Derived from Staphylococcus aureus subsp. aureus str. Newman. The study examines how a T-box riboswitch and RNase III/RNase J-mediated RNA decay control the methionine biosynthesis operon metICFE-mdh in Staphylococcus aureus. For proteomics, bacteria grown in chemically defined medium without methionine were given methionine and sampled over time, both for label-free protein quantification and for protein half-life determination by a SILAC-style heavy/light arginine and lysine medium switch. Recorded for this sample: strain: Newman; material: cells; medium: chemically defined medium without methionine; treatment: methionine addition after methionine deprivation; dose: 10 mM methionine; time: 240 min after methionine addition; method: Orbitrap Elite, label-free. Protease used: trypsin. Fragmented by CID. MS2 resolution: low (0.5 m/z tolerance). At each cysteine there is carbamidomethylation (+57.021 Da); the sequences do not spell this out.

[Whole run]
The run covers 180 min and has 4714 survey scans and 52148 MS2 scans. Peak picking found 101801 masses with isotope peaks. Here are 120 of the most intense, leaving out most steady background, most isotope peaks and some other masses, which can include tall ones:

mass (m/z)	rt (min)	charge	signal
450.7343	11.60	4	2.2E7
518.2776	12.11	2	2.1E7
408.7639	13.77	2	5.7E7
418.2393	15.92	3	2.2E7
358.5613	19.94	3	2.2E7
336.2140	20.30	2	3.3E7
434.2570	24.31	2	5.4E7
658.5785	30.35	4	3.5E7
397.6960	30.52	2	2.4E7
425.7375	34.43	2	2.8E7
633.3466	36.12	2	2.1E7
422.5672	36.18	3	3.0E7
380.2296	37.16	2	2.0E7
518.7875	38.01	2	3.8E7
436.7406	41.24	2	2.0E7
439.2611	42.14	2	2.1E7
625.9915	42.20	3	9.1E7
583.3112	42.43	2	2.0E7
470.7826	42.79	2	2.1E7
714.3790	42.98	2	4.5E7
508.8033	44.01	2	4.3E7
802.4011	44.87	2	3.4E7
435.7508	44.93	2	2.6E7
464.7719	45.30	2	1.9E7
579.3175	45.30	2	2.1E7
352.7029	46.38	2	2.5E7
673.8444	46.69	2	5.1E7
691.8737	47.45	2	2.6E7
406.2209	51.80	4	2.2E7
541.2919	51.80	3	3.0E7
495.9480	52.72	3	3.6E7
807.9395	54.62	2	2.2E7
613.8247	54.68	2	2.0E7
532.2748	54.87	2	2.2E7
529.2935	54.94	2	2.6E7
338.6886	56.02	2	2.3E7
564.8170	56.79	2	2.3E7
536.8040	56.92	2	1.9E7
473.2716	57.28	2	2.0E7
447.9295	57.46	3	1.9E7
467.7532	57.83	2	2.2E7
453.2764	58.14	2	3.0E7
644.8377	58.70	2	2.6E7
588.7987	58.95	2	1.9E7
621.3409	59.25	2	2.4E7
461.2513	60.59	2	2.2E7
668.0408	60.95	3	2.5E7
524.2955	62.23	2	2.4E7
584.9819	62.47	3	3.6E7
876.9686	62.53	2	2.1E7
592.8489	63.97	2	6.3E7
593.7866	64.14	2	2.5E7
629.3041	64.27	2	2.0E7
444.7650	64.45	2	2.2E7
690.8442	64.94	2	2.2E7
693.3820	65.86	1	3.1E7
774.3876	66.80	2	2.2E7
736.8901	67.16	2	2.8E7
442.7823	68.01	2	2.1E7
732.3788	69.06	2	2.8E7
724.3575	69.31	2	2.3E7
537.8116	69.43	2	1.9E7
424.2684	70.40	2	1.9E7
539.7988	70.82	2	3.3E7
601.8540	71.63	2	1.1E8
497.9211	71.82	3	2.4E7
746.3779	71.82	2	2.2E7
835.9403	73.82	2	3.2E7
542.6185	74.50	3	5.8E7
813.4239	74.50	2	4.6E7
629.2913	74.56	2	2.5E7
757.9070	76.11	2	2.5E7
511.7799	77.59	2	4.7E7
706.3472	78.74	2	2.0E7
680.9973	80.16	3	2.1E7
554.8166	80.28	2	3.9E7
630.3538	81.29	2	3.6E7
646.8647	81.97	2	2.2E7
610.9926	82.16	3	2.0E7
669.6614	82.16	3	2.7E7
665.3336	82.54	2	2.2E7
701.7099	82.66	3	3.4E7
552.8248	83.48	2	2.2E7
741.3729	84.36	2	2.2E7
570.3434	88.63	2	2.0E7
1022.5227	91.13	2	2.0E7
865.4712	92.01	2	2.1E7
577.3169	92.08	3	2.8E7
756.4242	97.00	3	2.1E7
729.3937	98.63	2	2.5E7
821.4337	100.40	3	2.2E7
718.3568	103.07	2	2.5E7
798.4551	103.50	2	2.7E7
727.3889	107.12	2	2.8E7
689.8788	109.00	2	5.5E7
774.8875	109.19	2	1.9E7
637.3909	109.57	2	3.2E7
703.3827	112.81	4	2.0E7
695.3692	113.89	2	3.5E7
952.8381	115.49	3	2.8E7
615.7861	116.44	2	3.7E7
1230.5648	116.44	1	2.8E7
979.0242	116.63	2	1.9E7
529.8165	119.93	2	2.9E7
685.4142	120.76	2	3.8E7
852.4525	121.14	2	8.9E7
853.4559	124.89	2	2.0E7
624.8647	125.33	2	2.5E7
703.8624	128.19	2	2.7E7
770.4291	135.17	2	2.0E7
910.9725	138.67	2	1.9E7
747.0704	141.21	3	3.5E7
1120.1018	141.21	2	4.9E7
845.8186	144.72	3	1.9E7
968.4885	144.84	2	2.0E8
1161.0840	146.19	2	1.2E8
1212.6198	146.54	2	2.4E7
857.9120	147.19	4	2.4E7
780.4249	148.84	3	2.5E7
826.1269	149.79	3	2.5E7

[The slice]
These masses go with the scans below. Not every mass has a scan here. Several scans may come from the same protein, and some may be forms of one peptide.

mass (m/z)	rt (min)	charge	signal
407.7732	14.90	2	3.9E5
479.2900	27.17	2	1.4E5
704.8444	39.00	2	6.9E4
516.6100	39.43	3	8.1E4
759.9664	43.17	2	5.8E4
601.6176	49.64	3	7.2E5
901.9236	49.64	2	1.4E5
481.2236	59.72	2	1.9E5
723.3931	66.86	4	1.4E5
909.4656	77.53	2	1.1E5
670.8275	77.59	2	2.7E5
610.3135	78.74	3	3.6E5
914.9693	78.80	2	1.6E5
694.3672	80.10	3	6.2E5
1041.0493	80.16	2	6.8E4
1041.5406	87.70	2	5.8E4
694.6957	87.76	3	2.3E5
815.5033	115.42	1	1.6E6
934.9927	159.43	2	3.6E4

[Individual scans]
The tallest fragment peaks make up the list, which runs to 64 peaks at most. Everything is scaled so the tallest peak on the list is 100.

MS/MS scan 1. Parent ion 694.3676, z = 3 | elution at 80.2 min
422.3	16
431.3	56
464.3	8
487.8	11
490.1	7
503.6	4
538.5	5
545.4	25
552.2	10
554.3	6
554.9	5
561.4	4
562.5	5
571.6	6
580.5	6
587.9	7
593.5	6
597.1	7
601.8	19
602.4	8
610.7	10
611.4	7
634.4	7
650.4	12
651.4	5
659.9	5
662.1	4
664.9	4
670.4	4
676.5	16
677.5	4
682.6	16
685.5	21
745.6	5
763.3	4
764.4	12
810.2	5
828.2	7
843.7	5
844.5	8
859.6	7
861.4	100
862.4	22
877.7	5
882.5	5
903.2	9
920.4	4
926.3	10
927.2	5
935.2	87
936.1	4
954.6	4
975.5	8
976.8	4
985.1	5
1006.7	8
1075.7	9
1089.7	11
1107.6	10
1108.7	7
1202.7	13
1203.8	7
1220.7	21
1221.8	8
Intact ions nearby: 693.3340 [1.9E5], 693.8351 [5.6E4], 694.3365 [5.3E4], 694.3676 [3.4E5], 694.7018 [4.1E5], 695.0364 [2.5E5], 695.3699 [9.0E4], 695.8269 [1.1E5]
Best candidate: IVDVEIHTVTLPNGETSTR, 0.99
Source protein: ADP-ribose pyrophosphatase (NWMN_1407, A0A0H3K893)
Peak labels: y4+ 464.3 | y6+ +GE 650.4 | y7+ +N 764.4 | y8+ +P 861.4 | y8++ 431.3 | y9++ +L 487.8 | y10+ +T 1075.7 | y11++ +V 587.9 | y15++ 828.2 | y16++ +V 877.7 | y17++ +D 935.2 | b9+ 1006.7 | b10+ +T 1107.6 | b11+ +L 1220.7 | b11++ 610.7 | y8-NH3+ 844.5 | b10-H2O+ 1089.7 | b10-H2O++ 545.4 | b11-H2O+ 1202.7 | y8+ iso1 862.4 | b10+ iso1 1108.7 | b11-H2O+ iso1 1203.8 | b11+ iso1 1221.8

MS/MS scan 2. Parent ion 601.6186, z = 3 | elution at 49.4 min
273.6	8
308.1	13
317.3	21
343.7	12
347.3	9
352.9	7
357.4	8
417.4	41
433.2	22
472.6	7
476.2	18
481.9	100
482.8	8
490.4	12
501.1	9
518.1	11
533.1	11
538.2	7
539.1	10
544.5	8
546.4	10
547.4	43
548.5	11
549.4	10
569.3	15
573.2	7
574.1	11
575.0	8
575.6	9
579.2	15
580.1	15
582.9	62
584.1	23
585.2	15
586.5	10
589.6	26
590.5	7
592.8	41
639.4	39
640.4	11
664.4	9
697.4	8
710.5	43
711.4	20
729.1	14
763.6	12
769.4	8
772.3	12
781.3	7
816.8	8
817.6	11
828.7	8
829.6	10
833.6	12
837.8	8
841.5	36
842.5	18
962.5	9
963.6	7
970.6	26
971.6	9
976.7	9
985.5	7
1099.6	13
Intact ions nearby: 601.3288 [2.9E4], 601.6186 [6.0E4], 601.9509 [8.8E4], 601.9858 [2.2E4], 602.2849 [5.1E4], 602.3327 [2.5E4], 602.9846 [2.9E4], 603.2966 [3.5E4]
Best candidate: HASHLSAEEMAYESLK, 0.99
Source protein: ATP-dependent protease subunit HslV (hslV, A6QGF3)
Peak labels: y3+ +SLK 347.3 | y4+ +E 476.2 | y5+ +Y 639.4 | y6+ +A 710.5 | y7+ +M 841.5 | y8+ +E 970.6 | y9+ +E 1099.6 | y15++ 833.6 | b4+ 433.2 | b5+ +L 546.4 | b5++ 273.6 | b6++ +S 317.3 | b7++ +A 352.9 | b8++ +E 417.4 | b9+ +E 962.5 | b9++ 481.9 | b10++ +M 547.4 | b11++ +A 582.9 | b12++ +Y 664.4 | b13++ +E 729.1 | b14++ +S 772.3 | b10-H2O++ 538.2 | y5+ iso1 640.4 | y6+ iso1 711.4 | y7+ iso1 842.5 | b9+ iso1 963.6 | y8+ iso1 971.6

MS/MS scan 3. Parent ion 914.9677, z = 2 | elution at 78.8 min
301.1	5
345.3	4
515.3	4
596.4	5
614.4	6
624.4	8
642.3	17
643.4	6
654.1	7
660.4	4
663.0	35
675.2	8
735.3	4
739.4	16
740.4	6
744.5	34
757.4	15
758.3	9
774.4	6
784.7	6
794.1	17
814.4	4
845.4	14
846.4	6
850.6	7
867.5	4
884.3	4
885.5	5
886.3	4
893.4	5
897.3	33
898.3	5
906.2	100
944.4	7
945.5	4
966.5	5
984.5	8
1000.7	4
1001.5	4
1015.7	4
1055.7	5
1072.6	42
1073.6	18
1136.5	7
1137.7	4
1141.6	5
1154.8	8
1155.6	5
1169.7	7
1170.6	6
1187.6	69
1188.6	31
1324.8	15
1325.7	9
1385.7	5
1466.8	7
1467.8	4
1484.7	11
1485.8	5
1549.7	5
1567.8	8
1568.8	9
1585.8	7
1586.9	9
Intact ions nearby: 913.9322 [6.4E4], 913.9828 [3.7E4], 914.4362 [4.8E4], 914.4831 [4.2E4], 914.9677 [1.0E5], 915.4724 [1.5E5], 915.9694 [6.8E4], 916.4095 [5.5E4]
Best candidate: ELVYHN(+0.98)GAVAVCAVTPK, 0.99
Source protein: ADP-ribose pyrophosphatase (NWMN_1407, A0A0H3K893)
Peak labels: y3+ +TPK 345.3 | y5+ +AV 515.3 | y6+ +C 675.2 | y7+ +V 774.4 | y8+ +A 845.4 | y10+ +AV 1015.7 | y11+ +G 1072.6 | y12+ +N(+0.98) 1187.6 | y13+ +H 1324.8 | y13++ 663.0 | y14++ +Y 744.5 | y15+ +V 1586.9 | y15++ 794.1 | y16++ +L 850.6 | b5+ 642.3 | b6+ +N(+0.98) 757.4 | b7+ +G 814.4 | b8+ +A 885.5 | b9+ +V 984.5 | b11+ +AV 1154.8 | b13+ +CA 1385.7 | b14+ +V 1484.7 | b15+ +T 1585.8 | y12-H2O+ 1169.7 | b5-H2O+ 624.4 | b6-H2O+ 739.4 | b8-H2O+ 867.5 | b9-H2O+ 966.5 | b11-H2O+ 1136.5 | b14-H2O+ 1466.8 | b15-H2O+ 1567.8 | a5+ 614.4 | b15-NH3+ or y15-H2O+ 1568.8 | prec-H2O++ 906.2 | b5+ iso1 643.4 | b6+ iso1 758.3 | y8+ iso1 846.4 | b8+ iso1 886.3 | y11+ iso1 1073.6 | b11+ iso1 1155.6 | y12+ iso1 1188.6 | y13+ iso1 1325.7 | b14+ iso1 1485.8

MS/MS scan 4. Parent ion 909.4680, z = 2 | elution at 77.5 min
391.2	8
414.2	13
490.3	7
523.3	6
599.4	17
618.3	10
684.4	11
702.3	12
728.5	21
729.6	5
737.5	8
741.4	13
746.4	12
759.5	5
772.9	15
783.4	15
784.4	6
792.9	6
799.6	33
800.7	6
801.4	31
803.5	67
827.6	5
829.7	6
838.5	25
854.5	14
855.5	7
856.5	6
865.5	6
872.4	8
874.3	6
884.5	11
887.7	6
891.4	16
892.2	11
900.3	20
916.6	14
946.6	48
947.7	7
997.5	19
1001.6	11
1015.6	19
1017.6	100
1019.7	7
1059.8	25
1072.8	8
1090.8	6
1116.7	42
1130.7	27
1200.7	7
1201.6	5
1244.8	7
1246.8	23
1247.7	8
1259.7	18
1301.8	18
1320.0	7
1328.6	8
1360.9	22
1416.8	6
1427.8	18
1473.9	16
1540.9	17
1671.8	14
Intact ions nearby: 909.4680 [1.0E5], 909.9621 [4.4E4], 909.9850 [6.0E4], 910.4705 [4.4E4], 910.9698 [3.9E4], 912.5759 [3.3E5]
Best candidate: AAMAGDGQVTLGQQVIMK, 0.99
Source protein: ATP-dependent protease subunit HslV (hslV, A6QGF3)
Peak labels: y3+ +IMK 391.2 | y4+ +V 490.3 | y5+ +Q 618.3 | y6+ +Q 746.4 | y7+ +G 803.5 | y8+ +L 916.6 | y9+ +T 1017.6 | y10+ +V 1116.7 | y11+ +Q 1244.8 | y12+ +G 1301.8 | y13+ +D 1416.8 | y14+ +G 1473.9 | y14++ 737.5 | y15++ +A 772.9 | y16++ +M 838.5 | b8+ 702.3 | b9+ +V 801.4 | b11+ +TL 1015.6 | b13+ +GQ 1200.7 | b14+ +Q 1328.6 | b15+ +V 1427.8 | b16+ +I 1540.9 | b17+ +M 1671.8 | y16-H2O++ 829.7 | b8-H2O+ 684.4 | b9-H2O+ 783.4 | b10-H2O+ 884.5 | b11-H2O+ 997.5 | y6-H2O+ or y14-H2O++ 728.5 | prec-H2O++ 900.3 | b13+ iso1 1201.6

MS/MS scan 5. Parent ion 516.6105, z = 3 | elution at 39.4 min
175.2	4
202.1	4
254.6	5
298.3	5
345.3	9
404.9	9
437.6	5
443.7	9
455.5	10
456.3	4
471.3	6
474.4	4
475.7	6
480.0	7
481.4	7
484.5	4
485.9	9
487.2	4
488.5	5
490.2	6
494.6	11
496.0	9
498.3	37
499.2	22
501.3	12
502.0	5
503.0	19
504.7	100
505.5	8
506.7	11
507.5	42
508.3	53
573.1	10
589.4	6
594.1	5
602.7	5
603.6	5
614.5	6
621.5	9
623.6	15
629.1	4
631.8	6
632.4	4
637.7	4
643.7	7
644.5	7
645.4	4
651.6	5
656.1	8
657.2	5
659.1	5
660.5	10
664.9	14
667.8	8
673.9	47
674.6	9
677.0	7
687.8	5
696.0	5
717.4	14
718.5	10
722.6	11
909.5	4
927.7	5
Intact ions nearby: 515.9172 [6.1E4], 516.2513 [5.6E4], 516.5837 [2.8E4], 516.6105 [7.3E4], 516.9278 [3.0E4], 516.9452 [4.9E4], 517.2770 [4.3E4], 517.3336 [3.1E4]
Best candidate: SNTTLHATTIYAVR, 0.99
Source protein: ATP-dependent protease subunit HslV (hslV, A6QGF3)
Peak labels: y1+ +R 175.2 | y3+ +AV 345.3 | y4+ +Y 508.3 | y5+ +I 621.5 | y6+ +T 722.6 | y10++ 573.1 | y11++ +T 623.6 | y12++ +T 673.9 | b2+ +SN 202.1 | b9+ 927.7 | y9-H2O++ 507.5 | y12-H2O++ 664.9 | b8-H2O++ 404.9 | b9-H2O++ 455.5

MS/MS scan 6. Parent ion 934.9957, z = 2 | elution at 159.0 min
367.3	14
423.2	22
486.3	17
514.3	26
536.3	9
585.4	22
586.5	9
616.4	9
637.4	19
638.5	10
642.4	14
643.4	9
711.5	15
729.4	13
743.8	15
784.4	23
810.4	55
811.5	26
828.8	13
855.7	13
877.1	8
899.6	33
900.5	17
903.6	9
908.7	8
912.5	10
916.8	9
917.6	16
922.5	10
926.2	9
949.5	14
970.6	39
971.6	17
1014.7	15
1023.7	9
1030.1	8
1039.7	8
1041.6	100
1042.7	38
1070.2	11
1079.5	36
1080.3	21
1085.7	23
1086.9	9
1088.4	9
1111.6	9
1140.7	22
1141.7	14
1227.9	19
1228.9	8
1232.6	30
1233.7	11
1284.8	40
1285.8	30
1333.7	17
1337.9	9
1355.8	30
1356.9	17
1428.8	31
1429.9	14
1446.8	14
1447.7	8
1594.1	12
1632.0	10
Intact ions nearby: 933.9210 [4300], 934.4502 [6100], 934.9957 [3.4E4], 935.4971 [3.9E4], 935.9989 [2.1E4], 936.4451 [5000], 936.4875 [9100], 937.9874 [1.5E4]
Best candidate: (+26.02)-VLAGFAGSVADAFTLFEK, 0.90
Source protein: ATP-dependent protease subunit HslV (hslV, A6QGF3)
Peak labels: y3+ +FEK 423.2 | y4+ +L 536.3 | y5+ +T 637.4 | y6+ +F 784.4 | y7+ +A 855.7 | y8+ +D 970.6 | y9+ +A 1041.6 | y10+ +V 1140.7 | y11+ +S 1227.9 | y12+ +G 1284.8 | y13+ +A 1355.8 | b4+ 367.3 | b5+ +F 514.3 | b6+ +A 585.4 | b7+ +G 642.4 | b8+ +S 729.4 | b10+ +VA 899.6 | b11+ +D 1014.7 | b12+ +A 1085.7 | b13+ +F 1232.6 | b14+ +T 1333.7 | b15+ +L 1446.8 | b16+ +F 1594.1 | b8-H2O+ 711.5 | b9-H2O+ 810.4 | b15-H2O+ 1428.8 | a5+ 486.3 | prec-H2O++ 926.2 | b6+ iso1 586.5 | y5+ iso1 638.5 | b9-H2O+ iso1 811.5 | b10+ iso1 900.5 | y8+ iso1 971.6 | y9+ iso1 1042.7 | b12+ iso1 1086.9 | y10+ iso1 1141.7 | y11+ iso1 1228.9 | b13+ iso1 1233.7 | y12+ iso1 1285.8 | y13+ iso1 1356.9 | b15-H2O+ iso1 1429.9 | b15+ iso1 1447.7

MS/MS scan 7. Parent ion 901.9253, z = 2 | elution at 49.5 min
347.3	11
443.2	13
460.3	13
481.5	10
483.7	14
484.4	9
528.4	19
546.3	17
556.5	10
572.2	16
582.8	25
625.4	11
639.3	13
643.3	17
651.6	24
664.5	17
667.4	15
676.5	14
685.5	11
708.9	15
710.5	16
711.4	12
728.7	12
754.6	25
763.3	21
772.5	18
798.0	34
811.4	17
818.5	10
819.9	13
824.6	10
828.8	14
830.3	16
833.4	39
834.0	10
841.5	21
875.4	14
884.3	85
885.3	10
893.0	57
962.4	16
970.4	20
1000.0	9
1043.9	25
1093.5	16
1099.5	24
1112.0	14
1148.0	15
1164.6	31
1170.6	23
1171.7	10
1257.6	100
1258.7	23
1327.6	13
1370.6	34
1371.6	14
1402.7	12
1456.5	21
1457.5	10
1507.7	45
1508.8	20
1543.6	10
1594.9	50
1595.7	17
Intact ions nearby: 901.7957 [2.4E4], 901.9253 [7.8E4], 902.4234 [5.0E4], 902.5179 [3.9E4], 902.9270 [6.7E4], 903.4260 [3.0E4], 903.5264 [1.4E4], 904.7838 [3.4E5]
The same neutral mass as scan 2, in a different charge state and at about the same time. Shared peaks include that scan's b9+, b14++, y3+, y5+, y6+, y7+, y8+ and y9+.
Best candidate: HASHLSAEEMAYESLK, 0.99
Source protein: ATP-dependent protease subunit HslV (hslV, A6QGF3)
Peak labels: y3+ +SLK 347.3 | y5+ +YE 639.3 | y6+ +A 710.5 | y7+ +M 841.5 | y8+ +E 970.4 | y9+ +E 1099.5 | y10+ +A 1170.6 | y11+ +S 1257.6 | y12+ +L 1370.6 | y13+ +H 1507.7 | y13++ 754.6 | y14+ +S 1594.9 | y14++ 798.0 | b5+ 546.3 | b8+ +SAE 833.4 | b9+ +E 962.4 | b10+ +M 1093.5 | b11+ +A 1164.6 | b12+ +Y 1327.6 | b13+ +E 1456.5 | b14+ +S 1543.6 | b14++ 772.5 | b5-H2O+ 528.4 | prec-H2O++ 893.0 | y10+ iso1 1171.7 | y11+ iso1 1258.7 | y12+ iso1 1371.6 | b13+ iso1 1457.5 | y13+ iso1 1508.8 | y14+ iso1 1595.7

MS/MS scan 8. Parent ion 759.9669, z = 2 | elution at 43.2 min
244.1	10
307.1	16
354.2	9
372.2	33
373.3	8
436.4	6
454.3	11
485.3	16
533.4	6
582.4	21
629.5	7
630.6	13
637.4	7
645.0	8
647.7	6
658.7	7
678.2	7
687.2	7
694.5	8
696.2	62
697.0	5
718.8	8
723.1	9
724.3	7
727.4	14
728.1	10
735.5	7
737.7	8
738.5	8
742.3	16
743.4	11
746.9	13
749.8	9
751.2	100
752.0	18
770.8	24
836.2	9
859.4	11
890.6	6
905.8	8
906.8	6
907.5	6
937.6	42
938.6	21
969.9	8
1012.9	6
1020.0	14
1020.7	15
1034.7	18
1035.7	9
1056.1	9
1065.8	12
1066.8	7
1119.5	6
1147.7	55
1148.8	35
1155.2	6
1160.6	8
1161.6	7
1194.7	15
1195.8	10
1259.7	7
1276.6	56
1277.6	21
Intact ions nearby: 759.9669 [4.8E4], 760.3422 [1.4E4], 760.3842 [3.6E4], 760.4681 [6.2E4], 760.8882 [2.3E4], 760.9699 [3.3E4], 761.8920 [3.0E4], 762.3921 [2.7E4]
Best candidate: KPVEKPLLEIPAGK, 0.99
Source protein: ADP-ribose pyrophosphatase (NWMN_1407, A0A0H3K893)
Peak labels: y4+ 372.2 | y5+ +I 485.3 | y7+ +LE 727.4 | y9+ +PL 937.6 | y10+ +K 1065.8 | y10++ 533.4 | y11+ +E 1194.7 | y13++ +PV 696.2 | b4+ 454.3 | b5+ +K 582.4 | b8+ +PLL 905.8 | b9+ +E 1034.7 | b10+ +I 1147.7 | y4-H2O+ 354.2 | b3-H2O+ 307.1 | b4-H2O+ 436.4 | prec-H2O++ 751.2 | y4+ iso1 373.3 | y9+ iso1 938.6 | b9+ iso1 1035.7 | y10+ iso1 1066.8 | b10+ iso1 1148.8 | y11+ iso1 1195.8

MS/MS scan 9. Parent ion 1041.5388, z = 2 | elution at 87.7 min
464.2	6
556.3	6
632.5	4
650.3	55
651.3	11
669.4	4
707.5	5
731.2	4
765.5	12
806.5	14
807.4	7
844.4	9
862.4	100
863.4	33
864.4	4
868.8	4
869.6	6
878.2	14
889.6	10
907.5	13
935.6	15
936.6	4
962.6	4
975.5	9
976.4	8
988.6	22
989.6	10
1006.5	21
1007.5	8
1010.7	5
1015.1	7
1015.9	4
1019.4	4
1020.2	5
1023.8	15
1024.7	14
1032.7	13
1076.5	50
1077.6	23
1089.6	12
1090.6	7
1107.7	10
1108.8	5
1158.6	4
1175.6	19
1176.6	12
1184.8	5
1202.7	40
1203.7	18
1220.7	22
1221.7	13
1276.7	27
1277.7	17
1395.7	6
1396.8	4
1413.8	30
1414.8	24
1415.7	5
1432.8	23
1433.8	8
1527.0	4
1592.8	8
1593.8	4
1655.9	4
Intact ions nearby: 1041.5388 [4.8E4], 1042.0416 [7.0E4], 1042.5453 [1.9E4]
Against scan 1, the neutral mass is about 0.98 Da heavier. The peaks in common include scan 1's b9+, b10+, b11+, y4+, y6+ and y17++.
Best candidate: IVDVEIHTVTLPN(+0.98)GETSTR, 0.99
Source protein: ADP-ribose pyrophosphatase (NWMN_1407, A0A0H3K893)
Peak labels: y4+ 464.2 | y6+ +GE 650.3 | y7+ +N(+0.98) 765.5 | y8+ +P 862.4 | y9+ +L 975.5 | y10+ +T 1076.5 | y11+ +V 1175.6 | y12+ +T 1276.7 | y13+ +H 1413.8 | y13++ 707.5 | y15+ +EI 1655.9 | y16++ +V 878.2 | y17++ +D 935.6 | b5+ 556.3 | b6+ +I 669.4 | b7+ +H 806.5 | b8+ +T 907.5 | b9+ +V 1006.5 | b10+ +T 1107.7 | b11+ +L 1220.7 | b13+ +PN(+0.98) 1432.8 | y8-H2O+ 844.4 | y11-NH3+ 1158.6 | y13-H2O+ 1395.7 | b8-H2O+ 889.6 | b9-H2O+ 988.6 | b10-H2O+ 1089.6 | b11-H2O+ 1202.7 | prec-H2O++ 1032.7 | y6+ iso1 651.3 | b7+ iso1 807.4 | y8+ iso1 863.4 | b9-H2O+ iso1 989.6 | b9+ iso1 1007.5 | y10+ iso1 1077.6 | b10-H2O+ iso1 1090.6 | b10+ iso1 1108.8 | y11+ iso1 1176.6 | b11-H2O+ iso1 1203.7 | b11+ iso1 1221.7 | y12+ iso1 1277.7 | b13+ iso1 1433.8

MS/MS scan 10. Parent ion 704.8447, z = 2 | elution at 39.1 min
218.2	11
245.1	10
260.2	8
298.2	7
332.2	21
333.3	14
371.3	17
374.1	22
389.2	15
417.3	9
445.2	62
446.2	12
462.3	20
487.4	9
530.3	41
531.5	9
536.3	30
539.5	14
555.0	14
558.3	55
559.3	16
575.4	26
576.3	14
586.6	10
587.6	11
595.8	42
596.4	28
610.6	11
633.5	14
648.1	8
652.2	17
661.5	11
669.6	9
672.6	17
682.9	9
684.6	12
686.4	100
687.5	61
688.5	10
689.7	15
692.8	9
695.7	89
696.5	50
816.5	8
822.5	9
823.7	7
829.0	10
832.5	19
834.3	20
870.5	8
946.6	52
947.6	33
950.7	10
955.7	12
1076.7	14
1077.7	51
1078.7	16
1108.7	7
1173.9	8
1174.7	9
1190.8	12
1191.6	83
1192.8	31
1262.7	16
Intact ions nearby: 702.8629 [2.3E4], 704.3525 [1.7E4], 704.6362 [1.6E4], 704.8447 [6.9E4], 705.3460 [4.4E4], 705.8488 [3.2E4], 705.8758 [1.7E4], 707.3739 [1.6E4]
Best candidate: SMLMNKEIEDAK, 0.99
Source protein: ADP-ribose pyrophosphatase (NWMN_1407, A0A0H3K893)
Peak labels: y2+ +AK 218.2 | y3+ +D 333.3 | y4+ +E 462.3 | y5+ +I 575.4 | y7+ +KE 832.5 | y8+ +N 946.6 | y9+ +M 1077.7 | y9++ 539.5 | y10+ +L 1190.8 | y10++ 595.8 | y11++ +M 661.5 | b3+ +SML 332.2 | b7+ 834.3 | b9+ +IE 1076.7 | b10+ +D 1191.6 | b11+ +A 1262.7 | y5-NH3+ 558.3 | b4-H2O+ 445.2 | b7-H2O+ 816.5 | prec-H2O++ 695.7 | b4-H2O+ iso1 446.2 | y9+ iso1 1078.7 | b10+ iso1 1192.8

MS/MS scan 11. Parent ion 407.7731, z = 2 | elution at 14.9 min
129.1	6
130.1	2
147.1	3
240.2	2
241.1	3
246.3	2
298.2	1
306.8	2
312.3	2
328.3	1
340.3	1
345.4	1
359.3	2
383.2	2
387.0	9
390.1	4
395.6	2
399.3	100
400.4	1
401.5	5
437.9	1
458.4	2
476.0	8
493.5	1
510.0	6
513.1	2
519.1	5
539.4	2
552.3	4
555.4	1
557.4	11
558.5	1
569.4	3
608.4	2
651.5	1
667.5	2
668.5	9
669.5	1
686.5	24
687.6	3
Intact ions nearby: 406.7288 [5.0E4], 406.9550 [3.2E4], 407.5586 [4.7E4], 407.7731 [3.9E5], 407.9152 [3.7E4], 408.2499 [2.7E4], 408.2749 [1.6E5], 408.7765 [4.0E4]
Best candidate: KEVVLVK, 0.98
Source protein: ADP-ribose pyrophosphatase (NWMN_1407, A0A0H3K893)
Peak labels: y1+ +K 147.1 | y2+ +V 246.3 | y4+ +VL 458.4 | y5+ +V 557.4 | y6+ +E 686.5 | b5+ 569.4 | b6+ +V 668.5 | y1-H2O+ 129.1 | b2-NH3+ 241.1 | y5+ iso1 558.5 | y6+ iso1 687.6

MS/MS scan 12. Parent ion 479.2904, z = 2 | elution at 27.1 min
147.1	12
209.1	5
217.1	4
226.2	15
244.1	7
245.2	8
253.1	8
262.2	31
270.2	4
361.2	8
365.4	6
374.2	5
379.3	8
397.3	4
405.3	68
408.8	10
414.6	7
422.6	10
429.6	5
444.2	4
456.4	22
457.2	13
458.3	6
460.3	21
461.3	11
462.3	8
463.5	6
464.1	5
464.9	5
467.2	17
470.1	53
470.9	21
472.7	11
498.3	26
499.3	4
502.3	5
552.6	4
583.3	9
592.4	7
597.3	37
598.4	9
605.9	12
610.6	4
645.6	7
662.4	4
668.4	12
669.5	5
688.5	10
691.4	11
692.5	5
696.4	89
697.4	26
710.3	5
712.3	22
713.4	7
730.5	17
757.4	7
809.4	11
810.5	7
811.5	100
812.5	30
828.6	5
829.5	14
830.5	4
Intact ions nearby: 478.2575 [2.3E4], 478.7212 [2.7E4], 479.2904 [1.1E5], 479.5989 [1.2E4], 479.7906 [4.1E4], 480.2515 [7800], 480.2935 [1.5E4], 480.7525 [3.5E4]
Best candidate: LRVEVVDK, 0.99
Source protein: PTS system glucoside-specific EIICBA component (glcB, A6QK27)
Peak labels: y1+ +K 147.1 | y2+ +D 262.2 | y3+ +V 361.2 | y4+ +V 460.3 | y6+ +VE 688.5 | b2+ +LR 270.2 | b4+ +VE 498.3 | b5+ +V 597.3 | b6+ +V 696.4 | b7+ +D 811.5 | y2-H2O+ 244.1 | y2-NH3+ 245.2 | b2-NH3+ 253.1 | prec-H2O++ 470.1 | b4+ iso1 499.3 | b5+ iso1 598.4 | b6+ iso1 697.4 | b7+ iso1 812.5

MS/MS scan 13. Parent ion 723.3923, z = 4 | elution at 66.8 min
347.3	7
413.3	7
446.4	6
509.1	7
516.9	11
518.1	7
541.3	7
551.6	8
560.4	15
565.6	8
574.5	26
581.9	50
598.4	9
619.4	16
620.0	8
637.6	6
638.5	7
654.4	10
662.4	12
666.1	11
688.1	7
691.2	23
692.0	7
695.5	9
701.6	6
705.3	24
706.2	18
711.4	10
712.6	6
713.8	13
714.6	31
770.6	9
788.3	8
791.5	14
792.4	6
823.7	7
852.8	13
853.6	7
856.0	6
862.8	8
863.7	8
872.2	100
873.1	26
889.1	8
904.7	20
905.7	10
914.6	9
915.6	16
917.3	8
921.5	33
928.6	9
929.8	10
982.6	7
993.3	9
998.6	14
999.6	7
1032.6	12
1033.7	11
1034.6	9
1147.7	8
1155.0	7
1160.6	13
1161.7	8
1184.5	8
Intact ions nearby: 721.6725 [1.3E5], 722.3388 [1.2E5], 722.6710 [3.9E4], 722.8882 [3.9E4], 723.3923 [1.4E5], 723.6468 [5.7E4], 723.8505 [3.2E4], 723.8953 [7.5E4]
Best candidate: KPVEKPLLEIPAGKLEDDEDRVEAAK at M+1, 0.99
Source protein: ADP-ribose pyrophosphatase (NWMN_1407, A0A0H3K893)
Peak labels: y5+ 516.9 | y7+ +DR 788.3 | y8+ +E 917.3 | y11++ +EDD 638.5 | y17++ 928.6 | y18++ +E 993.3 | y18+++ 662.4 | b17++ 929.8 | b16++ or y16++ 872.2

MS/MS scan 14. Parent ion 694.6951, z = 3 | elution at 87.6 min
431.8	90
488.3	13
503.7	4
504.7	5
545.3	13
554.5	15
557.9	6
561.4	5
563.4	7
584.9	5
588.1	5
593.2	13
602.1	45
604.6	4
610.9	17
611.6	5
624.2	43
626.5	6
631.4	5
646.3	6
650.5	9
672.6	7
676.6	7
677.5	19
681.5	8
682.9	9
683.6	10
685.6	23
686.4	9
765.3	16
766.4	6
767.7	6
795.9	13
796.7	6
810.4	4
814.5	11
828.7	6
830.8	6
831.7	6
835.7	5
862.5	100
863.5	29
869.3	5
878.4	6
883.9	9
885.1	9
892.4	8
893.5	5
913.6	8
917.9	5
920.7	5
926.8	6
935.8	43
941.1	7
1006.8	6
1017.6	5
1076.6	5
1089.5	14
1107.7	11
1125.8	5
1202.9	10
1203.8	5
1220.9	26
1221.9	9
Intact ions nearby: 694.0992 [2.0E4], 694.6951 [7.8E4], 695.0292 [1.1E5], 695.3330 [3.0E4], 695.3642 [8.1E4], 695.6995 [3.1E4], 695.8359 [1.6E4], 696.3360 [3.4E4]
The same neutral mass as scan 9, at another charge and at about the same time. Shared peaks include scan 9's b9+, b10+, b11+, y7+, y8+, y10+ and y17++.
Best candidate: IVDVEIHTVTLPN(+0.98)GETSTR, 0.98
Source protein: ADP-ribose pyrophosphatase (NWMN_1407, A0A0H3K893)
Peak labels: y5+ 593.2 | y7+ +N(+0.98)G 765.3 | y8+ +P 862.5 | y8++ 431.8 | y9++ +L 488.3 | y10+ +T 1076.6 | y15++ 828.7 | y17++ +DV 935.8 | y17+++ 624.2 | b9+ 1006.8 | b10+ +T 1107.7 | b10++ 554.5 | b11+ +L 1220.9 | b11++ 610.9 | b10-H2O++ 545.3 | b11-H2O++ 602.1 | y6+ or b12-H2O++ 650.5 | y7+ iso1 766.4 | y8+ iso1 863.5 | b11+ iso1 1221.9

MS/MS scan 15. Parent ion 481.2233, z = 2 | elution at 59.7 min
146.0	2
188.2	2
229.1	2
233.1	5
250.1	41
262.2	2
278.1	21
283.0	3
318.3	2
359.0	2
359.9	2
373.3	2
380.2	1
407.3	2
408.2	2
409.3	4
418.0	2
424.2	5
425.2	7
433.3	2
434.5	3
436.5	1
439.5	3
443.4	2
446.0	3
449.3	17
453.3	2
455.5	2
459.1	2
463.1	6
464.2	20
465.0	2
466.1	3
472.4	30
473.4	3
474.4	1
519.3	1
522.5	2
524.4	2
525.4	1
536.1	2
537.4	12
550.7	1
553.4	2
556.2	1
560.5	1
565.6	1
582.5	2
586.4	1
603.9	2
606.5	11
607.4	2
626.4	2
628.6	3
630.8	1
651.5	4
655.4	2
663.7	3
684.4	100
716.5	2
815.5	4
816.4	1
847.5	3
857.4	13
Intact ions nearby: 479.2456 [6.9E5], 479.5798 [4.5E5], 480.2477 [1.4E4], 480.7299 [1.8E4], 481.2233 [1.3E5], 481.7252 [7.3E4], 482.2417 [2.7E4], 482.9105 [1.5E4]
Best candidate: NYFQFDK, 0.99
Source protein: Xanthine/uracil permeases family protein (NWMN_2155, A0A0H3KI82)
Peak labels: y2+ +DK 262.2 | y3+ +F 409.3 | y4+ +Q 537.4 | y5+ +F 684.4 | y6+ +Y 847.5 | y6++ 424.2 | b2+ +NY 278.1 | b3+ +F 425.2 | b6+ +QFD 815.5 | a2+ 250.1 | prec-H2O++ 472.4 | b6+ iso1 816.4

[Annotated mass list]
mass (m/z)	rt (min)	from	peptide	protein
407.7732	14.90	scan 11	KEVVLVK	ADP-ribose pyrophosphatase (A0A0H3K893)
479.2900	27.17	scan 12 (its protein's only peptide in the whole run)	LRVEVVDK	glcB (rests on one peptide)
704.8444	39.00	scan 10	SMLMNKEIEDAK	ADP-ribose pyrophosphatase (A0A0H3K893)
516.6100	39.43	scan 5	SNTTLHATTIYAVR	hslV
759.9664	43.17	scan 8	KPVEKPLLEIPAGK	ADP-ribose pyrophosphatase (A0A0H3K893)
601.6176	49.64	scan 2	HASHLSAEEMAYESLK	hslV
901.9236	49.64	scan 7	HASHLSAEEMAYESLK	hslV
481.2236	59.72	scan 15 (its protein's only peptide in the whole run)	NYFQFDK	Xanthine/uracil permeases family protein (A0A0H3KI82) (rests on one peptide)
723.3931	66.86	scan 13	KPVEKPLLEIPAGKLEDDEDRVEAAK at M+1	ADP-ribose pyrophosphatase (A0A0H3K893)
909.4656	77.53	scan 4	AAMAGDGQVTLGQQVIMK	hslV
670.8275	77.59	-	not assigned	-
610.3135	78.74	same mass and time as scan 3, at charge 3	ELVYHN(+0.98)GAVAVCAVTPK	ADP-ribose pyrophosphatase (A0A0H3K893)
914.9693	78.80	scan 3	ELVYHN(+0.98)GAVAVCAVTPK	ADP-ribose pyrophosphatase (A0A0H3K893)
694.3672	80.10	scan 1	IVDVEIHTVTLPNGETSTR	ADP-ribose pyrophosphatase (A0A0H3K893)
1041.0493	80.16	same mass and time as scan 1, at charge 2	IVDVEIHTVTLPNGETSTR	ADP-ribose pyrophosphatase (A0A0H3K893)
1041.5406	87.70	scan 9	IVDVEIHTVTLPN(+0.98)GETSTR	ADP-ribose pyrophosphatase (A0A0H3K893)
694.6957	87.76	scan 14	IVDVEIHTVTLPN(+0.98)GETSTR	ADP-ribose pyrophosphatase (A0A0H3K893)
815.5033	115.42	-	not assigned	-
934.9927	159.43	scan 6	(+26.02)-VLAGFAGSVADAFTLFEK	hslV

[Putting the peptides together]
- Scans 1, 3, 8, 9, 10, 11, 13 and 14: 6 peptides of ADP-ribose pyrophosphatase (NWMN_1407, A0A0H3K893). These scans cover residues 18-60, 64-89 and 153-164 of its 180 residues.
- Scans 2, 4, 5, 6 and 7: 4 peptides of ATP-dependent protease subunit HslV (hslV, A6QGF3). These scans cover residues 2-15, 20-37, 51-68 and 148-163 of its 181 residues.